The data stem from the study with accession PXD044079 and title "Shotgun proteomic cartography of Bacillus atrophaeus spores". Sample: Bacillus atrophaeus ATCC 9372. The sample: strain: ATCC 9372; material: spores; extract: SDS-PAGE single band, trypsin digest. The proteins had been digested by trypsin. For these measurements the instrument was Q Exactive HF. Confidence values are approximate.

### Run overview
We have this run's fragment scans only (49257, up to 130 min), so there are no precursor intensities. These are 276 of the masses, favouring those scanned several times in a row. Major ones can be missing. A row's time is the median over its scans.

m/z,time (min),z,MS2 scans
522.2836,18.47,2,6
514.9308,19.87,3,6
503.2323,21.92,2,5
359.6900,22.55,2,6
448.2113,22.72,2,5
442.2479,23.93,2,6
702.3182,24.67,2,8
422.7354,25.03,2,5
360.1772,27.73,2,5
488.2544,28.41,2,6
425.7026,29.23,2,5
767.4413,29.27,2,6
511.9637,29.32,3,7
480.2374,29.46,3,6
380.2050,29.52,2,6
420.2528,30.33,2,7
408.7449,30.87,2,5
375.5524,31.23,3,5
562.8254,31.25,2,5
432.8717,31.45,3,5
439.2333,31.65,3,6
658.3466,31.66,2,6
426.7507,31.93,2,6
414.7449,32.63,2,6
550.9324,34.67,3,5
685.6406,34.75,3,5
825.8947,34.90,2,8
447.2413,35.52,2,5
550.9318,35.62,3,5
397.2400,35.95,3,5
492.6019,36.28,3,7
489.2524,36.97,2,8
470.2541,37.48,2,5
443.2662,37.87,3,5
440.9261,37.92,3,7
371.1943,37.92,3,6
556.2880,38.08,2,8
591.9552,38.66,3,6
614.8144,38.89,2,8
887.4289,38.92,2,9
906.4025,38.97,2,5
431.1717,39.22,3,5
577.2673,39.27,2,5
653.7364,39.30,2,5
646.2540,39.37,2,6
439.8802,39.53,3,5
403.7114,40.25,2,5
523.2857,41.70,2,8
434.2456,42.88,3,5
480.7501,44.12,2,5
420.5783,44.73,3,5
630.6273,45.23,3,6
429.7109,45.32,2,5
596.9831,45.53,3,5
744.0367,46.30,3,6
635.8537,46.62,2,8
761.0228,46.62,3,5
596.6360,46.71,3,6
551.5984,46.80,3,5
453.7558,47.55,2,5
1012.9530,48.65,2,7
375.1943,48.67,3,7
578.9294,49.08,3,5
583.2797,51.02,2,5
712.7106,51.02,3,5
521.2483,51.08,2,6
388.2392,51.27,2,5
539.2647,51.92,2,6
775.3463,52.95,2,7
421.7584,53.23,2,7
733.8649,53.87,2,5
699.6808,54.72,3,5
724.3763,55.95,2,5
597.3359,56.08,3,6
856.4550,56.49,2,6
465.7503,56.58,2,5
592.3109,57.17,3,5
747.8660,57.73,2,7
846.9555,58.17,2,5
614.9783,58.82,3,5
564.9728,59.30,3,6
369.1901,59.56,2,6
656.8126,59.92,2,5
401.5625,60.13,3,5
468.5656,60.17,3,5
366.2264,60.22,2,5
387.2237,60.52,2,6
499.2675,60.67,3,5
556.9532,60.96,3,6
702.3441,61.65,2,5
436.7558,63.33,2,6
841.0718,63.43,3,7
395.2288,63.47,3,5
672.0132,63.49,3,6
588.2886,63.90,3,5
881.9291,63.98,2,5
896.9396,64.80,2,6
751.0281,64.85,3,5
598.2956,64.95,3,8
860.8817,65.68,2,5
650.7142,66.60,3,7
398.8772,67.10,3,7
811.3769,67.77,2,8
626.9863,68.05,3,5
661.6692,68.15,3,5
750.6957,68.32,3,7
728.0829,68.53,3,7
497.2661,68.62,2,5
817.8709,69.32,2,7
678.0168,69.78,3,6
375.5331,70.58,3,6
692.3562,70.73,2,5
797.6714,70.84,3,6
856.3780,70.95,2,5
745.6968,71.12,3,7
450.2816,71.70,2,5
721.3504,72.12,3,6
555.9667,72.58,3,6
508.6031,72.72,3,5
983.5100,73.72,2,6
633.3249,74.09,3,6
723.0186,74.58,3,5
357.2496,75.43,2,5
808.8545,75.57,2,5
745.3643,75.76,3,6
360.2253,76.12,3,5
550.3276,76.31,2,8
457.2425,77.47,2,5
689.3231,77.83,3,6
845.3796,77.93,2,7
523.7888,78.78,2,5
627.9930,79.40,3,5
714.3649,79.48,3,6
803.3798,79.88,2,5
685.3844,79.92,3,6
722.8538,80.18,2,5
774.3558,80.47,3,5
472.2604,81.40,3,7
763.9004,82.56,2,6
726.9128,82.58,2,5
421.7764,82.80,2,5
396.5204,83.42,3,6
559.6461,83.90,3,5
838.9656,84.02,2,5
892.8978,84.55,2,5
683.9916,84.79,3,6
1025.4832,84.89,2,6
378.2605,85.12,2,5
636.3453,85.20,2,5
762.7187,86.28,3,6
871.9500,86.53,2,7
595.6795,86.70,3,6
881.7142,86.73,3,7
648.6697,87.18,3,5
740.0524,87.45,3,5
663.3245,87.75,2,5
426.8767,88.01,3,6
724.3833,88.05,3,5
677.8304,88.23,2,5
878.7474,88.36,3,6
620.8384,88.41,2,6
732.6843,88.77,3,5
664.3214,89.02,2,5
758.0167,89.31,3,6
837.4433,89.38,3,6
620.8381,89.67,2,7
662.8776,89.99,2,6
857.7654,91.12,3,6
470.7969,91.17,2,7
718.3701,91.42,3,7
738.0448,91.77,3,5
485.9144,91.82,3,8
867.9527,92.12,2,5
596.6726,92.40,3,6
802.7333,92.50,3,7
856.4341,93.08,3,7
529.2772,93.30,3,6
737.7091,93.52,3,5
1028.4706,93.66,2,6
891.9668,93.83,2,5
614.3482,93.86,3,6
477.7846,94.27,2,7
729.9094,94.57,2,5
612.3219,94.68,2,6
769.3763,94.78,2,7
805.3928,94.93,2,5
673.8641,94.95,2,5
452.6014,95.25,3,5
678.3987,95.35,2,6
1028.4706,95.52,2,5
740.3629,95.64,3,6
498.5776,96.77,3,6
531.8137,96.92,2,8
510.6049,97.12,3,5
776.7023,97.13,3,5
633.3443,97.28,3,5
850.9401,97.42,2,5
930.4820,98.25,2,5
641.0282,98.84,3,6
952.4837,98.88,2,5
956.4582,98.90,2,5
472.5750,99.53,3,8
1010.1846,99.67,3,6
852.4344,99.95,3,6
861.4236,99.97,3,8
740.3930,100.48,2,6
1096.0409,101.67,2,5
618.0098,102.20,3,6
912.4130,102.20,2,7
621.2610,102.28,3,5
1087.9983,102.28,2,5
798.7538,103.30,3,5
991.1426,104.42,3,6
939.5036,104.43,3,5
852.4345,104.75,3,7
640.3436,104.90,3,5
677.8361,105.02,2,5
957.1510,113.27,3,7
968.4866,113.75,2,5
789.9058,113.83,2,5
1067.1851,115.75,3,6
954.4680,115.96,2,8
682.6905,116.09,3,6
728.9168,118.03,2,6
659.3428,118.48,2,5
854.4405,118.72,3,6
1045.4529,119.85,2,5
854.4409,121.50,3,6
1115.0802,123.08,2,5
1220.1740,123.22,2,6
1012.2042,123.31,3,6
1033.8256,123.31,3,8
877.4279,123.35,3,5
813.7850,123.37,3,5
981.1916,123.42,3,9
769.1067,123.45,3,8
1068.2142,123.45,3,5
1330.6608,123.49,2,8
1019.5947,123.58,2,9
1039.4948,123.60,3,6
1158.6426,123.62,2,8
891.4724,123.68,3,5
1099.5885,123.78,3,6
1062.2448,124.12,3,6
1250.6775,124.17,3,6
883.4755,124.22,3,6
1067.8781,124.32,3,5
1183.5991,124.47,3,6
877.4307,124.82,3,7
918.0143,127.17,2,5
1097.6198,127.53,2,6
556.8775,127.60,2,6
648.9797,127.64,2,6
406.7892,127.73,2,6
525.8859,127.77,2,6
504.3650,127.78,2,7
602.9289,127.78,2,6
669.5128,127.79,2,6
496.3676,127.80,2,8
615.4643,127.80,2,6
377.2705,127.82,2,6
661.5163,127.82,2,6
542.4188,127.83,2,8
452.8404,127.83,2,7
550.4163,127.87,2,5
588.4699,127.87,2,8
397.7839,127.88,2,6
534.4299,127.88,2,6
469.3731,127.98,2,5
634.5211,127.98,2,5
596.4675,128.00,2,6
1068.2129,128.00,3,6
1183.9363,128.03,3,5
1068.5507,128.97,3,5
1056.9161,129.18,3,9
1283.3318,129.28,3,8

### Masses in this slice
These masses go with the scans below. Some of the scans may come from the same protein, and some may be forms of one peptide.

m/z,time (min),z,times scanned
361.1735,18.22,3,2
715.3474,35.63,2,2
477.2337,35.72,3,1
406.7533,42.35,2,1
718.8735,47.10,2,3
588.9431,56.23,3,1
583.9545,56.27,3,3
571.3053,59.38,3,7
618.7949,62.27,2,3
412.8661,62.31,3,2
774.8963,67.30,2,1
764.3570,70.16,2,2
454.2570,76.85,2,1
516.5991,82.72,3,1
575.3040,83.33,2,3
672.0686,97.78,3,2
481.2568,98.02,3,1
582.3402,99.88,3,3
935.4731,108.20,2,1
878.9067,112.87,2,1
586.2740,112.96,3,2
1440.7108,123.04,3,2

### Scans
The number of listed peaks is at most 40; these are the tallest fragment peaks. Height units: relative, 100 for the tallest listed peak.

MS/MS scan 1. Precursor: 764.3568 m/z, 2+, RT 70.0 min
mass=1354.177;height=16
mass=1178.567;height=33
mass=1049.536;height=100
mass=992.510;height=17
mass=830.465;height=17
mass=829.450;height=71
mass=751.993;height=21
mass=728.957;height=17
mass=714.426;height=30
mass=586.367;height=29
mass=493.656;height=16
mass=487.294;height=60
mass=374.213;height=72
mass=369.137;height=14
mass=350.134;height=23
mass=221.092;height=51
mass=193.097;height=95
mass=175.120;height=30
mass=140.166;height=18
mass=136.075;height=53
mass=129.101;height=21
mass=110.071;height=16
Possible identities:
1) GYEEGYDQVIAQR: 99%
Source protein: CsbB (BATR1942_01865, A0ABN3Z5Z7)
Annotated peaks:
136.075  immonium Y
175.120  y(1)
193.097  a(2)
221.092  b(2)
350.134  b(3)
374.213  y(3)
487.294  y(4)
586.367  y(5)
714.426  y(6)
829.450  y(7)
992.510  y(8)
1049.536  y(9)
1178.567  y(10)

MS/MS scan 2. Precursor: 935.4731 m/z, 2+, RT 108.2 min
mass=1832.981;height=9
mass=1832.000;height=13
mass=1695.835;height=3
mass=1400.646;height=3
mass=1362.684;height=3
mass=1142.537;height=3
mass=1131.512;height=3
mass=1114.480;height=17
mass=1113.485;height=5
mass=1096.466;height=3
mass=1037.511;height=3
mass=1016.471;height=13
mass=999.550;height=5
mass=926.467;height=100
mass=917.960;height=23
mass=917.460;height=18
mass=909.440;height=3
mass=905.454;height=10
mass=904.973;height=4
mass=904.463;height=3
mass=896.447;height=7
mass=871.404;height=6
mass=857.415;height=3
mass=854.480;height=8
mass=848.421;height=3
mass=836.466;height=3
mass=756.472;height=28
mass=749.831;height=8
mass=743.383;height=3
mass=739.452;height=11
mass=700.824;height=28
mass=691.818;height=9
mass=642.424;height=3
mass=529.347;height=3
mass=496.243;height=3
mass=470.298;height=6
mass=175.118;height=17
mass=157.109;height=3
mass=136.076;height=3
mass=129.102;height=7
Possible identities:
1) KLLDYAEAGDNIGALLR, carrying a calcium ion in place of two protons (+37.947 Da) at an undetermined site: 90%
Source protein: Elongation factor Tu (tuf, A0ABN3ZL50)
Annotated peaks:
136.076  immonium Y
157.109  y(1)-H2O
175.118  y(1)
470.298  b(4)
529.347  y(5)
642.424  y(6)
691.818  y(13)-H2O++
700.824  y(13)++
739.452  y(7)-NH3
749.831  y(14)-NH3++
756.472  y(7)
848.421  b(16)++
904.463  b(8)
909.440  y(8)
926.467  prec-H2O++
1037.511  y(10)
1096.466  b(10)-H2O
1114.480  b(10)
1400.646  y(13)
1695.835  b(16)

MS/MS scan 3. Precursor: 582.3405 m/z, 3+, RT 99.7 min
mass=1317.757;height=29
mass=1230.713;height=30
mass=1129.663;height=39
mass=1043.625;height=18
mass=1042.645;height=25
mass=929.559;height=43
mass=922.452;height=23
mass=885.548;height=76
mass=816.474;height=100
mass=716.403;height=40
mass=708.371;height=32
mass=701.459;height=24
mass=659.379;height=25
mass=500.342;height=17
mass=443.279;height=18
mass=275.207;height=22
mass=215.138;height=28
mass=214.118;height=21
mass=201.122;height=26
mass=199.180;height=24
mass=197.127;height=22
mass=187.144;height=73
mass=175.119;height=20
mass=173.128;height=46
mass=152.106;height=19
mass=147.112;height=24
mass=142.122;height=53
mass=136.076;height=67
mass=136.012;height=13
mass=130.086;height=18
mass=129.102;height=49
Possible identities:
1) LTVNSTSLIDEALLKK: 99%
Source protein: PTS system N-acetylglucosamine-specific transporter subunit IICB (BATR1942_01455, A0ABM5LU30)
Annotated peaks:
129.102  y(1)-H2O
130.086  y(1)-NH3
147.112  y(1)
173.128  internal-TV-CO
187.144  a(2)
197.127  b(2)-H2O
201.122  internal-TV
214.118  internal-VN
215.138  b(2)
275.207  y(2)
659.379  y(12)++
701.459  y(6)
716.403  y(13)++
816.474  y(7)
929.559  y(8)
1042.645  y(9)
1129.663  y(10)
1230.713  y(11)
1317.757  y(12)

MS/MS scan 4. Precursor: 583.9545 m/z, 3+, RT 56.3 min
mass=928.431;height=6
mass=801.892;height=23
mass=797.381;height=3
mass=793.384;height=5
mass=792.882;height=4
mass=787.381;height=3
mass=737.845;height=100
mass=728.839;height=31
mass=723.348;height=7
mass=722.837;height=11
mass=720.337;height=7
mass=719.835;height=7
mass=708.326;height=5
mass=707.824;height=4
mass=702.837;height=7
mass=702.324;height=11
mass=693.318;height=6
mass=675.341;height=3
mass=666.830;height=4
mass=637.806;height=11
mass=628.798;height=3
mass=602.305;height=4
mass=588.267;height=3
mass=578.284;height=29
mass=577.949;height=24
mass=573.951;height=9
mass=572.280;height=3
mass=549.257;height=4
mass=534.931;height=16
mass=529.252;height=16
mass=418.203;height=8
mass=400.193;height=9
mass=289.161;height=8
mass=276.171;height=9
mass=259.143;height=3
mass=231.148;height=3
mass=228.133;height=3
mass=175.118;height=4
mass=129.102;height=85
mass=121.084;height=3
Possible identities: no confident match

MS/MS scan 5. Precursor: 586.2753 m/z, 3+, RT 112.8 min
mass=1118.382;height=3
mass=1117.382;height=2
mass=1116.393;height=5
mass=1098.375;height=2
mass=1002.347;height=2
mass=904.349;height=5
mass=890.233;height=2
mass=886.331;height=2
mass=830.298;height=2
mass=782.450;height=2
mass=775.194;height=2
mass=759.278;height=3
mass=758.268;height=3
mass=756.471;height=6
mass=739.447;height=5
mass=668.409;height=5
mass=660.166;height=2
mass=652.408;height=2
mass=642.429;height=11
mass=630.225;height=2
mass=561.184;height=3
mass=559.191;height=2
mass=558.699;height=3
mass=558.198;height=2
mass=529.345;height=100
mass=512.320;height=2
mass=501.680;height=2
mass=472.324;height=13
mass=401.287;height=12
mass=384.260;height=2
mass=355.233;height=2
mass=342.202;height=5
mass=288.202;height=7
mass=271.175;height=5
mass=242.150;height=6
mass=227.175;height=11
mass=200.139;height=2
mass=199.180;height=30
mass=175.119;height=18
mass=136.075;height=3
Compared with scan 2, the neutral mass is about 113.13 Da lighter. Shared peaks include that scan's y(1), y(5), y(6) and y(7).
Possible identities:
1) LLDYAEAGDNIGALLR plus an iron(III) ion in place of three protons (+52.911 Da), site not determined: 90%
Source protein: Elongation factor Tu (tuf, A0ABN3ZL50)
Annotated peaks:
136.075  immonium Y
175.119  y(1)
199.180  a(2)
227.175  b(2)
242.150  internal-IGA
271.175  y(2)-NH3
288.202  y(2)
342.202  b(3)
355.233  internal-IGAL
384.260  y(3)-NH3
401.287  y(3)
472.324  y(4)
512.320  y(5)-NH3
529.345  y(5)
642.429  y(6)
739.447  y(7)-NH3
756.471  y(7)

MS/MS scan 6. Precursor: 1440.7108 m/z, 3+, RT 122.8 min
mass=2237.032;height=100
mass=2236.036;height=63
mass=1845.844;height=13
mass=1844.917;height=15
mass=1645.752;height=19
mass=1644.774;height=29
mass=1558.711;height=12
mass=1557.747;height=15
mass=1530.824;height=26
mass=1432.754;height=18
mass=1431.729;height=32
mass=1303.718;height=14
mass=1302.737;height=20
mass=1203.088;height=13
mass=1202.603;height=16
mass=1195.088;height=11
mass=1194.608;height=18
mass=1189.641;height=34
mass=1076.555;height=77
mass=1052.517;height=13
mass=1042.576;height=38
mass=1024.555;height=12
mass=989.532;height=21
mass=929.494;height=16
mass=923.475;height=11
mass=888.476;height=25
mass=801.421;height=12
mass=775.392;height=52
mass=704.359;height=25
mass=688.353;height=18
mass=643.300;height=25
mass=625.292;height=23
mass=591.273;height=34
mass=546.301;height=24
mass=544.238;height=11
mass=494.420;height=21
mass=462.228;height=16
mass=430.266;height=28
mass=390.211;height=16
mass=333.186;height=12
Possible identities:
1) TTDVTGIIQLPEGVEMVMPGDN[Deamidated]TEM[Oxidation]IVELISTIAIEEGTR isolated at M+1: 75%
2) TTDVTGIIQLPEGVEMVMPGDNTEM[Oxidation]IVELISTIAIEEGTR isolated at M+2: 5%
Source protein: Elongation factor Tu (tuf, A0ABN3ZL50), if the peptide is right
Annotated peaks under the best match:
333.186  y(3)
462.228  y(4)
591.273  y(5)
688.353  b(7)
704.359  y(6)
775.392  y(7)
801.421  b(8)
888.476  y(8)
929.494  b(9)
989.532  y(9)
1024.555  b(10)-H2O
1042.576  b(10)
1076.555  y(10)
1189.641  y(11)
1203.088  y(22)++
1302.737  y(12)
1530.824  y(14)

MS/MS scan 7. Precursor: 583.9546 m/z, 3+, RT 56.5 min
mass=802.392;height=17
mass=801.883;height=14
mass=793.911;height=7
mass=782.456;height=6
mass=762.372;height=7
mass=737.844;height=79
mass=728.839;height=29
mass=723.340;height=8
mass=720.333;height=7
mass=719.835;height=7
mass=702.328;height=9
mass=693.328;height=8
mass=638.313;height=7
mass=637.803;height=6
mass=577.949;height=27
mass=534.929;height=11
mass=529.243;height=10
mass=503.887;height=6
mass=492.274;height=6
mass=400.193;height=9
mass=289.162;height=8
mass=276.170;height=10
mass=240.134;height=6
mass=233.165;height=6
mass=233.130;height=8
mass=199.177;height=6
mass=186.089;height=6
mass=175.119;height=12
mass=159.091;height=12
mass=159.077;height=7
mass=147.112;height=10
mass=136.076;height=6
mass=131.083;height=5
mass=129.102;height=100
Possible identities:
1) FKAEVYVLSKEEGGR and a calcium ion in place of two protons (+37.947 Da), position not fixed by the fragments: 40%
Source protein: Elongation factor Tu (tuf, A0ABN3ZL50), if the peptide is right
Annotated peaks:
136.076  immonium Y
175.119  y(1)
276.170  b(2)
289.162  y(3)
400.193  y(4)-H2O
534.929  y(14)+++
577.949  prec-H2O+++
693.328  y(12)-H2O++
702.328  y(12)++
728.839  y(13)-H2O++
737.844  y(13)++
762.372  y(7)

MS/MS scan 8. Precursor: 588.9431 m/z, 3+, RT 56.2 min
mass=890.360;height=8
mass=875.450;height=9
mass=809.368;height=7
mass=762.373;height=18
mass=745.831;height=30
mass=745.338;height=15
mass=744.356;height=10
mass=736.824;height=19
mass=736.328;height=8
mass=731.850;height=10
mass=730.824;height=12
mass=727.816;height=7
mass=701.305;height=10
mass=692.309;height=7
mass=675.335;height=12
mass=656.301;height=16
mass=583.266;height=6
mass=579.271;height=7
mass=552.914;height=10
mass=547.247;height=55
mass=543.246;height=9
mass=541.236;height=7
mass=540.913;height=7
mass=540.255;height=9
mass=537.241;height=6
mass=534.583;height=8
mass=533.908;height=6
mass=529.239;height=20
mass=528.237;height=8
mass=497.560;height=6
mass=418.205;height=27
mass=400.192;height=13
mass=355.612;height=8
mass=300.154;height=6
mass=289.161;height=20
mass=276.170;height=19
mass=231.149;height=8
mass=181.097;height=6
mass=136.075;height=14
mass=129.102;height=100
Possible identities:
1) FKAEVYVLSKEEGGR plus an iron(III) ion in place of three protons (+52.911 Da), site not determined: 90%
Source protein: Elongation factor Tu (tuf, A0ABN3ZL50)
Annotated peaks:
136.075  immonium Y
276.170  b(2)
289.161  y(3)
400.192  y(4)-H2O
418.205  y(4)
529.239  y(5)-H2O
547.247  y(5)
583.266  prec-NH3+++
675.335  y(6)
701.305  y(12)-NH3++
736.328  y(13)-H2O++
736.824  y(13)-NH3++
744.356  y(7)-H2O
745.338  y(13)++
762.373  y(7)
809.368  y(14)++
875.450  y(8)
890.360  b(7)

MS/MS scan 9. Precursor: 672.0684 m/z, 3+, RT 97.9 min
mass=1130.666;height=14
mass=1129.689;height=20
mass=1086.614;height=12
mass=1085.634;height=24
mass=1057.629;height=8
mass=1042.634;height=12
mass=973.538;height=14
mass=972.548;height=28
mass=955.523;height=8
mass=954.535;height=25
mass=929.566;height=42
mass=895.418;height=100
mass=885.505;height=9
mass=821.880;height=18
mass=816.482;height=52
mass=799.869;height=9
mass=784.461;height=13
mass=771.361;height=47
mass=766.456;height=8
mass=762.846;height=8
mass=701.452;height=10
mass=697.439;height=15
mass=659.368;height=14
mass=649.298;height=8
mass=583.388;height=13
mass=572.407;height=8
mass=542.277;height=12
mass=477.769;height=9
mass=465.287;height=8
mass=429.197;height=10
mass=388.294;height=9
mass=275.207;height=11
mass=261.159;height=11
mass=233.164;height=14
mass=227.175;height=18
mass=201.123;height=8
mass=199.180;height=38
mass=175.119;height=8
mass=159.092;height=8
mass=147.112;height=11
Compared with scan 3, the neutral mass is about 269.18 Da heavier. The peaks in common include that scan's y(1), y(2), y(6), y(7), y(8) and y(9).
Possible identities:
1) LRLTVNSTSLIDEALLKK: 99%
Source protein: PTS system N-acetylglucosamine-specific transporter subunit IICB (BATR1942_01455, A0ABM5LU30)
Annotated peaks:
147.112  y(1)
199.180  internal-LI-CO
201.123  internal-TV
227.175  internal-LI
275.207  y(2)
388.294  y(3)
429.197  internal-IDEA
465.287  y(8)++
477.769  b(9)-H2O++
572.407  y(5)
583.388  b(5)
697.439  b(6)
701.452  y(6)
766.456  b(7)-H2O
784.461  b(7)
816.482  y(7)
885.505  b(8)
929.566  y(8)
954.535  b(9)-H2O
955.523  b(9)-NH3
972.548  b(9)
1042.634  y(9)
1057.629  a(10)
1085.634  b(10)
1129.689  y(10)

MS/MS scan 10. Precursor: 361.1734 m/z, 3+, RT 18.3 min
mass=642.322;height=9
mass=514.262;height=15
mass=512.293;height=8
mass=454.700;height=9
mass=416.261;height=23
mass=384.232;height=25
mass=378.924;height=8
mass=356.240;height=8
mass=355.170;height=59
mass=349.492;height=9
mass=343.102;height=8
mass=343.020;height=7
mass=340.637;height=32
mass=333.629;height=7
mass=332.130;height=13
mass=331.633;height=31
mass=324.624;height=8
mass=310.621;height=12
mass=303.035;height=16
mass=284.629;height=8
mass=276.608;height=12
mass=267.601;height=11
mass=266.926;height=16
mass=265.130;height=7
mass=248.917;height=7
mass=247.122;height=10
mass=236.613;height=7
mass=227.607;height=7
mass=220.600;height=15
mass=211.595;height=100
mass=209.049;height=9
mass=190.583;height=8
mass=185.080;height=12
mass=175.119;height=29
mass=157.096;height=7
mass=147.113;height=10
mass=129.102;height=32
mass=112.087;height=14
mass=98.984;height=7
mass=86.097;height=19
Possible identities:
1) GVAREDIQR + a calcium ion in place of two protons (+37.947 Da) (site open): 90%
Source protein: Elongation factor Tu (tuf, A0ABN3ZL50)
Annotated peaks:
86.097  immonium L/I
112.087  immonium R-NH3
129.102  a(2)
157.096  b(2)
175.119  y(1)
267.601  b(5)-NH3++
324.624  b(6)-H2O++
333.629  b(6)++
340.637  y(5)-H2O++
355.170  prec-H2O+++
356.240  a(4)
384.232  b(4)
416.261  y(3)
454.700  y(7)-NH3++
514.262  y(4)-NH3

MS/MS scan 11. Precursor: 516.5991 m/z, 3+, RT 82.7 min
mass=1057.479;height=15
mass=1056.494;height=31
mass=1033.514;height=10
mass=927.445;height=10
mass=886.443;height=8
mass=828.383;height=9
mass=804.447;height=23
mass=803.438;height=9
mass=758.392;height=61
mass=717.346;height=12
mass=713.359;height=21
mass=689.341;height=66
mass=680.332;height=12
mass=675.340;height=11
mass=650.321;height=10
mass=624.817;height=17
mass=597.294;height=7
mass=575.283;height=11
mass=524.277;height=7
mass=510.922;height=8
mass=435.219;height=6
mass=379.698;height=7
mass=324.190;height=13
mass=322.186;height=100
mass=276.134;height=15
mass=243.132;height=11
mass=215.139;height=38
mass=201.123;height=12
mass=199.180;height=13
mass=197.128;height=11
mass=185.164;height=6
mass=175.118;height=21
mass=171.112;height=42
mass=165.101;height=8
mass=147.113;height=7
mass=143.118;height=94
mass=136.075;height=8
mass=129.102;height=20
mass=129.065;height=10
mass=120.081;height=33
Possible identities:
1) AVEVDLRDGVGDFR: 90%
Source protein: CsbB (BATR1942_01865, A0ABN3Z5Z7)
Annotated peaks:
120.081  immonium F
143.118  a(2)
171.112  b(2)
175.118  y(1)
322.186  y(2)
510.922  prec-NH3+++
575.283  y(10)++
624.817  y(11)++
650.321  y(6)
680.332  y(12)-H2O++
689.341  y(12)++
Probably co-isolated: EIVAVFQPHTFTR (3+), giving b(2) 243.132, y(4) 524.277, y(6) 758.392, y(7) 886.443, y(8) 1033.514

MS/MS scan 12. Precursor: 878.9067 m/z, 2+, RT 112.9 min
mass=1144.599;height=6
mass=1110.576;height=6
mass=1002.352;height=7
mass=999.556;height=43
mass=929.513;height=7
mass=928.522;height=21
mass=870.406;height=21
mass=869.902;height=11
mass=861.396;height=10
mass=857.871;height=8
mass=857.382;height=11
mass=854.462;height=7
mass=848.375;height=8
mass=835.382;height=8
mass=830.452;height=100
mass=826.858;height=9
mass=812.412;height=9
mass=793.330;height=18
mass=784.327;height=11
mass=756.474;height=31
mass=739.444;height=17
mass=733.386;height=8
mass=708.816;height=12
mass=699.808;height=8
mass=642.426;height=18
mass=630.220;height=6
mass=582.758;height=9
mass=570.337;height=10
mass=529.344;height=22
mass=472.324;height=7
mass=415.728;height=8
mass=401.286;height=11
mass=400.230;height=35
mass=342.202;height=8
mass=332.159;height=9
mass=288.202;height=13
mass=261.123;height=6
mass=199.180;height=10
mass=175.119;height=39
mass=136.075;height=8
The same neutral mass as scan 5, at another charge and at about the same time. A modification may sit on another residue here, which would move the fragments between the two sites. The peaks in common include scan 5's y(1), y(2), y(3), y(4), y(5), y(6) and y(7).
Possible identities:
1) LLDYAEAGDNIGALLR, carrying an iron(III) ion in place of three protons (+52.911 Da) at an undetermined site: 90%
Source protein: Elongation factor Tu (tuf, A0ABN3ZL50)
Annotated peaks:
136.075  immonium Y
175.119  y(1)
199.180  a(2)
288.202  y(2)
401.286  y(3)
472.324  y(4)
529.344  y(5)
642.426  y(6)
739.444  y(7)-NH3
756.474  y(7)
869.902  prec-H2O++
870.406  prec-H2O++ isotope
928.522  y(9)
999.556  y(10)

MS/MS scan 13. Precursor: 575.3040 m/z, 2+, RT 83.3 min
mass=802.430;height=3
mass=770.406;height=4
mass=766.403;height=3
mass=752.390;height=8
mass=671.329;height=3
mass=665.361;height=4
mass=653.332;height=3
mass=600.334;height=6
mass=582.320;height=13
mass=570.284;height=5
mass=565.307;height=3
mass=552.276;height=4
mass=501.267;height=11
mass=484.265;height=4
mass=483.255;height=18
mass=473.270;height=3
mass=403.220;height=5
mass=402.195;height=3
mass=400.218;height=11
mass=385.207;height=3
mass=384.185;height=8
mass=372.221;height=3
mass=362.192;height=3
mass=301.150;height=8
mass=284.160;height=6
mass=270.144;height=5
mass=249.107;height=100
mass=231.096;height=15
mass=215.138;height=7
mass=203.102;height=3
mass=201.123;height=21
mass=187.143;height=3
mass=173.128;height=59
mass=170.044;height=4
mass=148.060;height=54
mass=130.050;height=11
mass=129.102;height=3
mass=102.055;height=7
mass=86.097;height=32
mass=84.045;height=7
Possible identities:
1) TVGSGVVSTITE: 99%
Source protein: Elongation factor Tu (tuf, A0ABN3ZL50)
Annotated peaks:
84.045  immonium E-H2O
86.097  immonium L/I
102.055  immonium E
130.050  y(1)-H2O
148.060  y(1)
173.128  a(2)
187.143  internal-TI-CO
201.123  b(2)
215.138  internal-TI
231.096  y(2)-H2O
249.107  y(2)
301.150  internal-VGSG
362.192  y(3)
384.185  b(5)-H2O
402.195  b(5)
403.220  internal-STIT
473.270  a(6)
483.255  b(6)-H2O
501.267  b(6)
582.320  b(7)-H2O
600.334  b(7)
770.406  b(9)-H2O

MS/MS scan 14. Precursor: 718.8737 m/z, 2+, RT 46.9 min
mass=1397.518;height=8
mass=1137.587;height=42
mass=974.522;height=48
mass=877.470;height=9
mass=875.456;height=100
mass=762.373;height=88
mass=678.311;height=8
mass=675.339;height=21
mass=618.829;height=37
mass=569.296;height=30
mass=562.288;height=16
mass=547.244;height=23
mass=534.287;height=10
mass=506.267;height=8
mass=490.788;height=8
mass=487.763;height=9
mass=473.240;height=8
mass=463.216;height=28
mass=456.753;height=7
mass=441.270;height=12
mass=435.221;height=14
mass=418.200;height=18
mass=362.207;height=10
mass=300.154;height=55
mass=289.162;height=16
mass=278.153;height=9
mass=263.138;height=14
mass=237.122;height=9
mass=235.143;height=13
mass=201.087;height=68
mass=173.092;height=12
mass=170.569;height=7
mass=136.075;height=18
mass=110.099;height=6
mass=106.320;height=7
Relative to scan 8, this peptide measures about 328.07 Da lighter. Recurring here: scan 8's y(3), y(4), y(5), y(6), y(7) and y(8). Shifted by that mass: that scan's b(7) to 562.288 (b(5) here).
Possible identities:
1) AEVYVLSKEEGGR: 99%
Source protein: Elongation factor Tu (tuf, A0ABN3ZL50)
Annotated peaks:
136.075  immonium Y
173.092  a(2)
201.087  b(2)
235.143  internal-VY-CO
263.138  internal-VY
289.162  y(3)
300.154  b(3)
362.207  internal-VYV
418.200  y(4)
435.221  a(4)
463.216  b(4)
487.763  y(9)++
534.287  a(5)
547.244  y(5)
562.288  b(5)
569.296  y(10)++
618.829  y(11)++
675.339  y(6)
762.373  y(7)
875.456  y(8)
974.522  y(9)
1137.587  y(10)

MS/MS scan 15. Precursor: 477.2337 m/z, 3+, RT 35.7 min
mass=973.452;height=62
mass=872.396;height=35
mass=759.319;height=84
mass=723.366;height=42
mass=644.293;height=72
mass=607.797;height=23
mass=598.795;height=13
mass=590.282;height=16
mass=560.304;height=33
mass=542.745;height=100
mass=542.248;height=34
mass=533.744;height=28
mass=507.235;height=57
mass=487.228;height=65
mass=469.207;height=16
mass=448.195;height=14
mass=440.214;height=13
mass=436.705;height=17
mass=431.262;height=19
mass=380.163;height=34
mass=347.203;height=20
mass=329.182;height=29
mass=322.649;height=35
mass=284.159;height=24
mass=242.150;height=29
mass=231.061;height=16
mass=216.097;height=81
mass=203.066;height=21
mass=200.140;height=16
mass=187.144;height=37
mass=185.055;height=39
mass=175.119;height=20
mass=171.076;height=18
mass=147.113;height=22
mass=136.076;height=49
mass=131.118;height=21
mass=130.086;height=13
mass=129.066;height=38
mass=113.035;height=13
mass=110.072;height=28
Possible identities:
1) TNLQTIDHC[Carbamidomethyl]ATR: 99%
Source protein: PTS system N-acetylglucosamine-specific transporter subunit IICB (BATR1942_01455, A0ABM5LU30)
Annotated peaks:
110.072  immonium H
175.119  y(1)
216.097  b(2)
242.150  internal-LQ
322.649  y(5)++
329.182  b(3)
347.203  y(3)
380.163  y(6)++
436.705  y(7)++
440.214  b(4)-NH3
487.228  y(8)++
507.235  y(4)
542.248  b(9)++
542.745  y(9)-NH3++
598.795  y(10)-H2O++
607.797  y(10)++
644.293  y(5)
759.319  y(6)
872.396  y(7)
973.452  y(8)

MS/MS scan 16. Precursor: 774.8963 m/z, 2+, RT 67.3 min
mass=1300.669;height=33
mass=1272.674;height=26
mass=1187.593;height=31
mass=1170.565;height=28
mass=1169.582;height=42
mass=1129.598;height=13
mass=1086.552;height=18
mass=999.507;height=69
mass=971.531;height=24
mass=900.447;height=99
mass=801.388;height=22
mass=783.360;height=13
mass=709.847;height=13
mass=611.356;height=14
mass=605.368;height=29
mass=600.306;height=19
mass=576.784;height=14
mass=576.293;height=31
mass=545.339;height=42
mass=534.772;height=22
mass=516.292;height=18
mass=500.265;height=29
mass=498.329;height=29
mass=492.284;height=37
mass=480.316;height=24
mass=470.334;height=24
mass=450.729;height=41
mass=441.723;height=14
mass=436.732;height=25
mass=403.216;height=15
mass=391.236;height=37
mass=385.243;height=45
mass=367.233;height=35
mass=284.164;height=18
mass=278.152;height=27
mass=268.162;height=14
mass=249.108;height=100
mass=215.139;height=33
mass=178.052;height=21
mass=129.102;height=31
Compared with scan 13, the neutral mass is about 399.18 Da heavier. Recurring here: scan 13's y(2). Moved by the same mass: scan 13's b(2) to 600.306 (b(6) here), b(5) to 801.388 (b(9) here), b(6) to 900.447 (b(10) here), b(7) to 999.507 (b(11) here).
Possible identities:
1) EGGRTVGSGVVSTITE: 90%
Source protein: Elongation factor Tu (tuf, A0ABN3ZL50)
Annotated peaks:
215.139  internal-TI
249.108  y(2)
403.216  internal-STIT
441.723  b(10)-H2O++
450.729  b(10)++
500.265  b(11)++
534.772  b(12)-H2O++
600.306  b(6)
783.360  b(9)-H2O
801.388  b(9)
900.447  b(10)
999.507  b(11)
1086.552  b(12)
1169.582  b(13)-H2O
1170.565  b(13)-NH3
1187.593  b(13)
1300.669  b(14)

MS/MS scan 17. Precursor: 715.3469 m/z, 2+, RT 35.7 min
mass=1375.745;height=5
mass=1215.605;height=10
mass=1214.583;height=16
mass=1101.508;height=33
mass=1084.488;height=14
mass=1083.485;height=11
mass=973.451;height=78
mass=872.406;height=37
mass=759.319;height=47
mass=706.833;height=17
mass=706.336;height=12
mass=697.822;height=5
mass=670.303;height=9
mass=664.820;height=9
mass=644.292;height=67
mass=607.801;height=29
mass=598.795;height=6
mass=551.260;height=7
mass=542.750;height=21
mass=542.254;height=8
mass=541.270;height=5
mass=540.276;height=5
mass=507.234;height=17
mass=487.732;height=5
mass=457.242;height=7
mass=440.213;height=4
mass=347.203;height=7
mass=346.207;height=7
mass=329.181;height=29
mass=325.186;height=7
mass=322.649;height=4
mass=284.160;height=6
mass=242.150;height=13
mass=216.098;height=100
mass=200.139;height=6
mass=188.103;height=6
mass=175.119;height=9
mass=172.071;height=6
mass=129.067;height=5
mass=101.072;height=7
Same neutral mass as scan 15, in a different charge state and at about the same time. Shared peaks include that scan's y(1), y(3), y(4), y(5), y(6), y(7), y(8) and y(10)++.
Possible identities:
1) TNLQTIDHC[Carbamidomethyl]ATR: 99%
Source protein: PTS system N-acetylglucosamine-specific transporter subunit IICB (BATR1942_01455, A0ABM5LU30)
Annotated peaks:
101.072  immonium Q
175.119  y(1)
188.103  a(2)
216.098  b(2)
242.150  internal-LQ
329.181  b(3)
347.203  y(3)
440.213  b(4)-NH3
457.242  b(4)
507.234  y(4)
540.276  b(5)-H2O
542.750  y(9)-NH3++
551.260  y(9)++
598.795  y(10)-H2O++
607.801  y(10)++
644.292  y(5)
664.820  y(11)++
706.336  prec-H2O++
706.833  prec-NH3++
759.319  y(6)
872.406  y(7)
973.451  y(8)
1083.485  b(9)
1084.488  y(9)-NH3
1101.508  y(9)
1214.583  y(10)

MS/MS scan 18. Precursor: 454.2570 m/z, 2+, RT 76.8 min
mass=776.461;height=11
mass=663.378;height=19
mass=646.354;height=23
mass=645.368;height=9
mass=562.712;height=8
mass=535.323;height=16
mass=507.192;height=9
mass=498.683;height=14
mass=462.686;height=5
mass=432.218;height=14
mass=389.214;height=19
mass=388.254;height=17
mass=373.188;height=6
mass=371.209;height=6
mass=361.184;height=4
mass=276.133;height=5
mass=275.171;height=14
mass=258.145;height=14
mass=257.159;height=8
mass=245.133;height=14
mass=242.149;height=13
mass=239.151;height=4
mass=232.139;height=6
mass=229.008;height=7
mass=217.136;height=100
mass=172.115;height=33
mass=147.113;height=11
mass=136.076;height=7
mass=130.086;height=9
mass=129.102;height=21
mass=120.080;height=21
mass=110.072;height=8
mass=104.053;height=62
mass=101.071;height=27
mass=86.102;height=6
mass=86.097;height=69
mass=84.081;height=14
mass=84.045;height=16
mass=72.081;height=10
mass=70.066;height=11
Possible identities:
1) MLQFLQK: 99%
Source protein: PTS system N-acetylglucosamine-specific transporter subunit IICB (BATR1942_01455, A0ABM5LU30)
Annotated peaks:
84.045  immonium Q-NH3
84.081  immonium K-NH3
86.097  immonium L/I
101.071  immonium Q
104.053  immonium M
120.080  immonium F
129.102  y(1)-H2O
130.086  y(1)-NH3
147.113  y(1)
217.136  a(2)
242.149  internal-LQ
245.133  b(2)
257.159  y(2)-H2O
258.145  y(2)-NH3
275.171  y(2)
276.133  internal-QF
373.188  b(3)
388.254  y(3)
389.214  internal-LQF
535.323  y(4)
646.354  y(5)-NH3
663.378  y(5)
776.461  y(6)

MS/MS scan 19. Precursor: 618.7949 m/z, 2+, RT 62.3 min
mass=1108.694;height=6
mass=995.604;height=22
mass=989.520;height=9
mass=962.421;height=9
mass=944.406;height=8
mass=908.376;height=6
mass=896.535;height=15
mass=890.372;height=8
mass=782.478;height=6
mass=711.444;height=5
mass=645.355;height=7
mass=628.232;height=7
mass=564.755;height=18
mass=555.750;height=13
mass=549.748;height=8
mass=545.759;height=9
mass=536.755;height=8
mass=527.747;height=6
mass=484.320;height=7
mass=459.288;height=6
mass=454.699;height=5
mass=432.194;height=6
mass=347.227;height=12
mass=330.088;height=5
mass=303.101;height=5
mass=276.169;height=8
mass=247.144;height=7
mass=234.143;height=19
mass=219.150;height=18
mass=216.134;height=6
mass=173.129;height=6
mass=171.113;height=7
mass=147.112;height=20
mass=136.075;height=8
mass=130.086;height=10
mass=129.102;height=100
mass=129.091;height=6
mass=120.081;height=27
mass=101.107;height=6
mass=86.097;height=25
Compared with scan 8, the neutral mass is about 528.23 Da lighter. Recurring here: that scan's b(2). Shifted by that mass: scan 8's y(7) to 234.143 (y(2) here), y(8) to 347.227 (y(3) here).
Possible identities:
1) FKAEVYVLSK with an iron(III) ion in place of three protons (+52.911 Da); the site is not settled: 90%
Source protein: Elongation factor Tu (tuf, A0ABN3ZL50)
Annotated peaks:
86.097  immonium L/I
101.107  immonium K
120.081  immonium F
129.102  y(1)-H2O
130.086  y(1)-NH3
136.075  immonium Y
147.112  y(1)
216.134  y(2)-H2O
234.143  y(2)
276.169  b(2)
347.227  y(3)
628.232  b(5)

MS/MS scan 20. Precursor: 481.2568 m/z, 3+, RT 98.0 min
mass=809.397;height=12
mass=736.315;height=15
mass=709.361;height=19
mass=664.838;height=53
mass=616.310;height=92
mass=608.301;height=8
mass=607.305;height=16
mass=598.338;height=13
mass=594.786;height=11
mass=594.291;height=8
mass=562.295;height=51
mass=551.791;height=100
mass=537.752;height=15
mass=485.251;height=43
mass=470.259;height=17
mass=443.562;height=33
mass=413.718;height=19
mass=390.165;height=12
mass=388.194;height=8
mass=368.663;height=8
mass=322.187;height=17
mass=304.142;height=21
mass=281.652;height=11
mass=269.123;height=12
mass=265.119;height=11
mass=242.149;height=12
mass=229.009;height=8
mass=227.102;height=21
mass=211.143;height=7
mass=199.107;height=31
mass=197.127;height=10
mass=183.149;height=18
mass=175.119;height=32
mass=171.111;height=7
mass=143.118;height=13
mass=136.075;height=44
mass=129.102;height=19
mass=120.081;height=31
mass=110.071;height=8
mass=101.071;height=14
Possible identities:
1) LPEYLGFFSGRR: 99%
Source protein: PTS system N-acetylglucosamine-specific transporter subunit IICB (BATR1942_01455, A0ABM5LU30)
Annotated peaks:
120.081  immonium F
136.075  immonium Y
143.118  internal-LG-CO
171.111  internal-LG
175.119  y(1)
183.149  a(2)
199.107  internal-PE-CO
211.143  b(2)
227.102  internal-PE
390.165  internal-PEY
413.718  y(7)++
443.562  y(11)+++
470.259  y(8)++
551.791  y(9)++
607.305  y(10)-H2O++
616.310  y(10)++
664.838  y(11)++
809.397  y(7)-NH3

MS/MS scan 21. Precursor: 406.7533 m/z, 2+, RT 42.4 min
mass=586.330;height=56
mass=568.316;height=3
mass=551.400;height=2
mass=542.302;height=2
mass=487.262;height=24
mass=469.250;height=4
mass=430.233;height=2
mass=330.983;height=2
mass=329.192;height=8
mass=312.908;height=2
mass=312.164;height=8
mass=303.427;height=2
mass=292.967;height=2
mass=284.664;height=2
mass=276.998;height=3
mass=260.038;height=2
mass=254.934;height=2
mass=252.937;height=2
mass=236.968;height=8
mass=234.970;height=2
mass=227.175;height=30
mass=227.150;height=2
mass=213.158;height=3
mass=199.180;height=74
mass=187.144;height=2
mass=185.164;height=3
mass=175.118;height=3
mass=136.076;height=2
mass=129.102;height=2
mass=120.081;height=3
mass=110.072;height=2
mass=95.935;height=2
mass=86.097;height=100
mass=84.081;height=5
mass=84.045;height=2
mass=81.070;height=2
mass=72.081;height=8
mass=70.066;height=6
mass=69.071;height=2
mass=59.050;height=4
Possible identities:
1) IKELGPR: 55%
Source protein: RNA polymerase sigma factor SigB (BATR1942_21105, A0ABM5M4L9), if the peptide is right
Annotated peaks:
70.066  immonium P
84.045  immonium E-H2O
84.081  immonium K-NH3
86.097  immonium L/I
175.118  y(1)
312.164  y(3)-NH3
329.192  y(3)

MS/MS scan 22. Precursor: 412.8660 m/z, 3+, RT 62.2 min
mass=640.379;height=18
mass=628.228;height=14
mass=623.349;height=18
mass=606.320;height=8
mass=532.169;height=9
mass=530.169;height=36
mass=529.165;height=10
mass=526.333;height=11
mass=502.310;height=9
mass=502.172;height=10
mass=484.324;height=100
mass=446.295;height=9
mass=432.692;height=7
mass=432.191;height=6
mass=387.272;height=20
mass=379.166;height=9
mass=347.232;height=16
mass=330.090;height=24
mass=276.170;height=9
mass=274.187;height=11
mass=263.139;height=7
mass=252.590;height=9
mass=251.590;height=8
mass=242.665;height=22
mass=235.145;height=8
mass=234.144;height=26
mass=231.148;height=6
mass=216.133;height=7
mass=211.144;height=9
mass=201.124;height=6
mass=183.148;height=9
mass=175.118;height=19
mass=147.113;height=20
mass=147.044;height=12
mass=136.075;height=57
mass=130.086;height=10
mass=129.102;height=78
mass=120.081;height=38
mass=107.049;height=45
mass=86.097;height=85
Same neutral mass as scan 19, at another charge and at about the same time. Recurring here: that scan's b(2), b(5), y(1), y(2) and y(3).
Possible identities:
1) FKAEVYVLSK and an iron(III) ion in place of three protons (+52.911 Da), position not fixed by the fragments: 90%
Source protein: Elongation factor Tu (tuf, A0ABN3ZL50)
Annotated peaks:
86.097  immonium L/I
120.081  immonium F
129.102  y(1)-H2O
130.086  y(1)-NH3
136.075  immonium Y
147.113  y(1)
216.133  y(2)-H2O
234.144  y(2)
276.170  b(2)
347.232  y(3)
446.295  y(4)
529.165  b(4)
628.228  b(5)

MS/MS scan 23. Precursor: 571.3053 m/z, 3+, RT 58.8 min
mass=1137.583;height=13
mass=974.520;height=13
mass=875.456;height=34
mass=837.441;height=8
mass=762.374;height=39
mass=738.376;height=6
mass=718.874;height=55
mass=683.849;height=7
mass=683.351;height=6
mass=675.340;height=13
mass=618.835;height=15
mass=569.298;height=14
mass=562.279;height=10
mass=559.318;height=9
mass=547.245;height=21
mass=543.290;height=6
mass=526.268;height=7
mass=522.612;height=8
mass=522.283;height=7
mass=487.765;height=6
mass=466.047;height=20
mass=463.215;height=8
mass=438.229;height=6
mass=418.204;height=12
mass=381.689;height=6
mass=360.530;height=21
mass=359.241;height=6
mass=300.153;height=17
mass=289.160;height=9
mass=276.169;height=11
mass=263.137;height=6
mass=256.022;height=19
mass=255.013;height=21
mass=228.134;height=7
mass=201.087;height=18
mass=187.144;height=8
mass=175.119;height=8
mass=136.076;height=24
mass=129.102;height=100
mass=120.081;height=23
Against scan 8, this peptide measures about 52.91 Da lighter. Recurring here: scan 8's b(2), y(3), y(4), y(5), y(6), y(7) and y(8). Shifted by that mass, divided by the ion's charge: scan 8's b(7) to 837.441, y(13)++ to 718.874.
Possible identities:
1) FKAEVYVLSKEEGGR: 99%
Source protein: Elongation factor Tu (tuf, A0ABN3ZL50)
Annotated peaks:
120.081  immonium F
136.076  immonium Y
175.119  y(1)
201.087  internal-AE
263.137  internal-VY
276.169  b(2)
289.160  y(3)
300.153  internal-AEV
381.689  y(7)++
418.204  y(4)
438.229  y(8)++
463.215  internal-AEVY
487.765  y(9)++
522.283  y(14)+++
547.245  y(5)
569.298  y(10)++
618.835  y(11)++
675.340  y(6)
683.351  y(12)++
683.849  y(12)++ isotope
718.874  y(13)++
738.376  b(6)
762.374  y(7)
837.441  b(7)
875.456  y(8)
974.520  y(9)
1137.583  y(10)

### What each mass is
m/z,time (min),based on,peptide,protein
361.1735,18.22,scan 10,GVAREDIQR with a calcium ion in place of two protons (+37.947 Da) (unlocalised),tuf
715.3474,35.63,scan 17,TNLQTIDHC[Carbamidomethyl]ATR,PTS system N-acetylglucosamine-specific transporter subunit IICB (A0ABM5LU30)
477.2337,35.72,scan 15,TNLQTIDHC[Carbamidomethyl]ATR,PTS system N-acetylglucosamine-specific transporter subunit IICB (A0ABM5LU30)
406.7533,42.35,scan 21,IKELGPR (uncertain),"RNA polymerase sigma factor SigB (A0ABM5M4L9), if the peptide is right"
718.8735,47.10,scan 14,AEVYVLSKEEGGR,tuf
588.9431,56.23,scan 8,"FKAEVYVLSKEEGGR plus an iron(III) ion in place of three protons (+52.911 Da), site not determined",tuf
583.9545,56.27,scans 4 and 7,"FKAEVYVLSKEEGGR and a calcium ion in place of two protons (+37.947 Da), position not fixed by the fragments (only a guess)","tuf, if the peptide is right"
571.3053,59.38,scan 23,FKAEVYVLSKEEGGR,tuf
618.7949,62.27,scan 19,"FKAEVYVLSK plus an iron(III) ion in place of three protons (+52.911 Da), site not determined",tuf
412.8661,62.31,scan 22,FKAEVYVLSK with an iron(III) ion in place of three protons (+52.911 Da) (unlocalised),tuf
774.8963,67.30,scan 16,EGGRTVGSGVVSTITE,tuf
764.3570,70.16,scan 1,GYEEGYDQVIAQR,CsbB (A0ABN3Z5Z7)
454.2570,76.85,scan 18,MLQFLQK,PTS system N-acetylglucosamine-specific transporter subunit IICB (A0ABM5LU30)
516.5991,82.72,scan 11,AVEVDLRDGVGDFR,CsbB (A0ABN3Z5Z7)
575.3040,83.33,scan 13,TVGSGVVSTITE,tuf
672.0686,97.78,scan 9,LRLTVNSTSLIDEALLKK,PTS system N-acetylglucosamine-specific transporter subunit IICB (A0ABM5LU30)
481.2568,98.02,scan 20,LPEYLGFFSGRR,PTS system N-acetylglucosamine-specific transporter subunit IICB (A0ABM5LU30)
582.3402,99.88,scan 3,LTVNSTSLIDEALLKK,PTS system N-acetylglucosamine-specific transporter subunit IICB (A0ABM5LU30)
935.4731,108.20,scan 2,KLLDYAEAGDNIGALLR with a calcium ion in place of two protons (+37.947 Da); the site is not settled,tuf
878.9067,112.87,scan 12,"LLDYAEAGDNIGALLR, carrying an iron(III) ion in place of three protons (+52.911 Da) at an undetermined site",tuf
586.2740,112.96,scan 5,LLDYAEAGDNIGALLR + an iron(III) ion in place of three protons (+52.911 Da) (site open),tuf
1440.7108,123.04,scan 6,TTDVTGIIQLPEGVEMVMPGDN[Deamidated]TEM[Oxidation]IVELISTIAIEEGTR isolated at M+1 (uncertain),"tuf, if the peptide is right"

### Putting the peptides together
- Scans 1 and 11: 2 peptides of CsbB (BATR1942_01865, A0ABN3Z5Z7). These scans cover residues 111-123 and 146-159 of its 317 residues.
- Scans 2, 5, 8, 10, 12, 13, 14, 16, 19, 22 and 23: 8 peptides of Elongation factor Tu (tuf, A0ABN3ZL50). These scans cover residues 266-291, 307-321 and 381-396 of its 396 residues. Scans 6 and 7 may belong here too.
- Scans 3, 9, 15, 17, 18 and 20: 5 peptides of PTS system N-acetylglucosamine-specific transporter subunit IICB (BATR1942_01455, A0ABM5LU30). These scans cover residues 1-7, 118-129 and 389-418 of its 453 residues.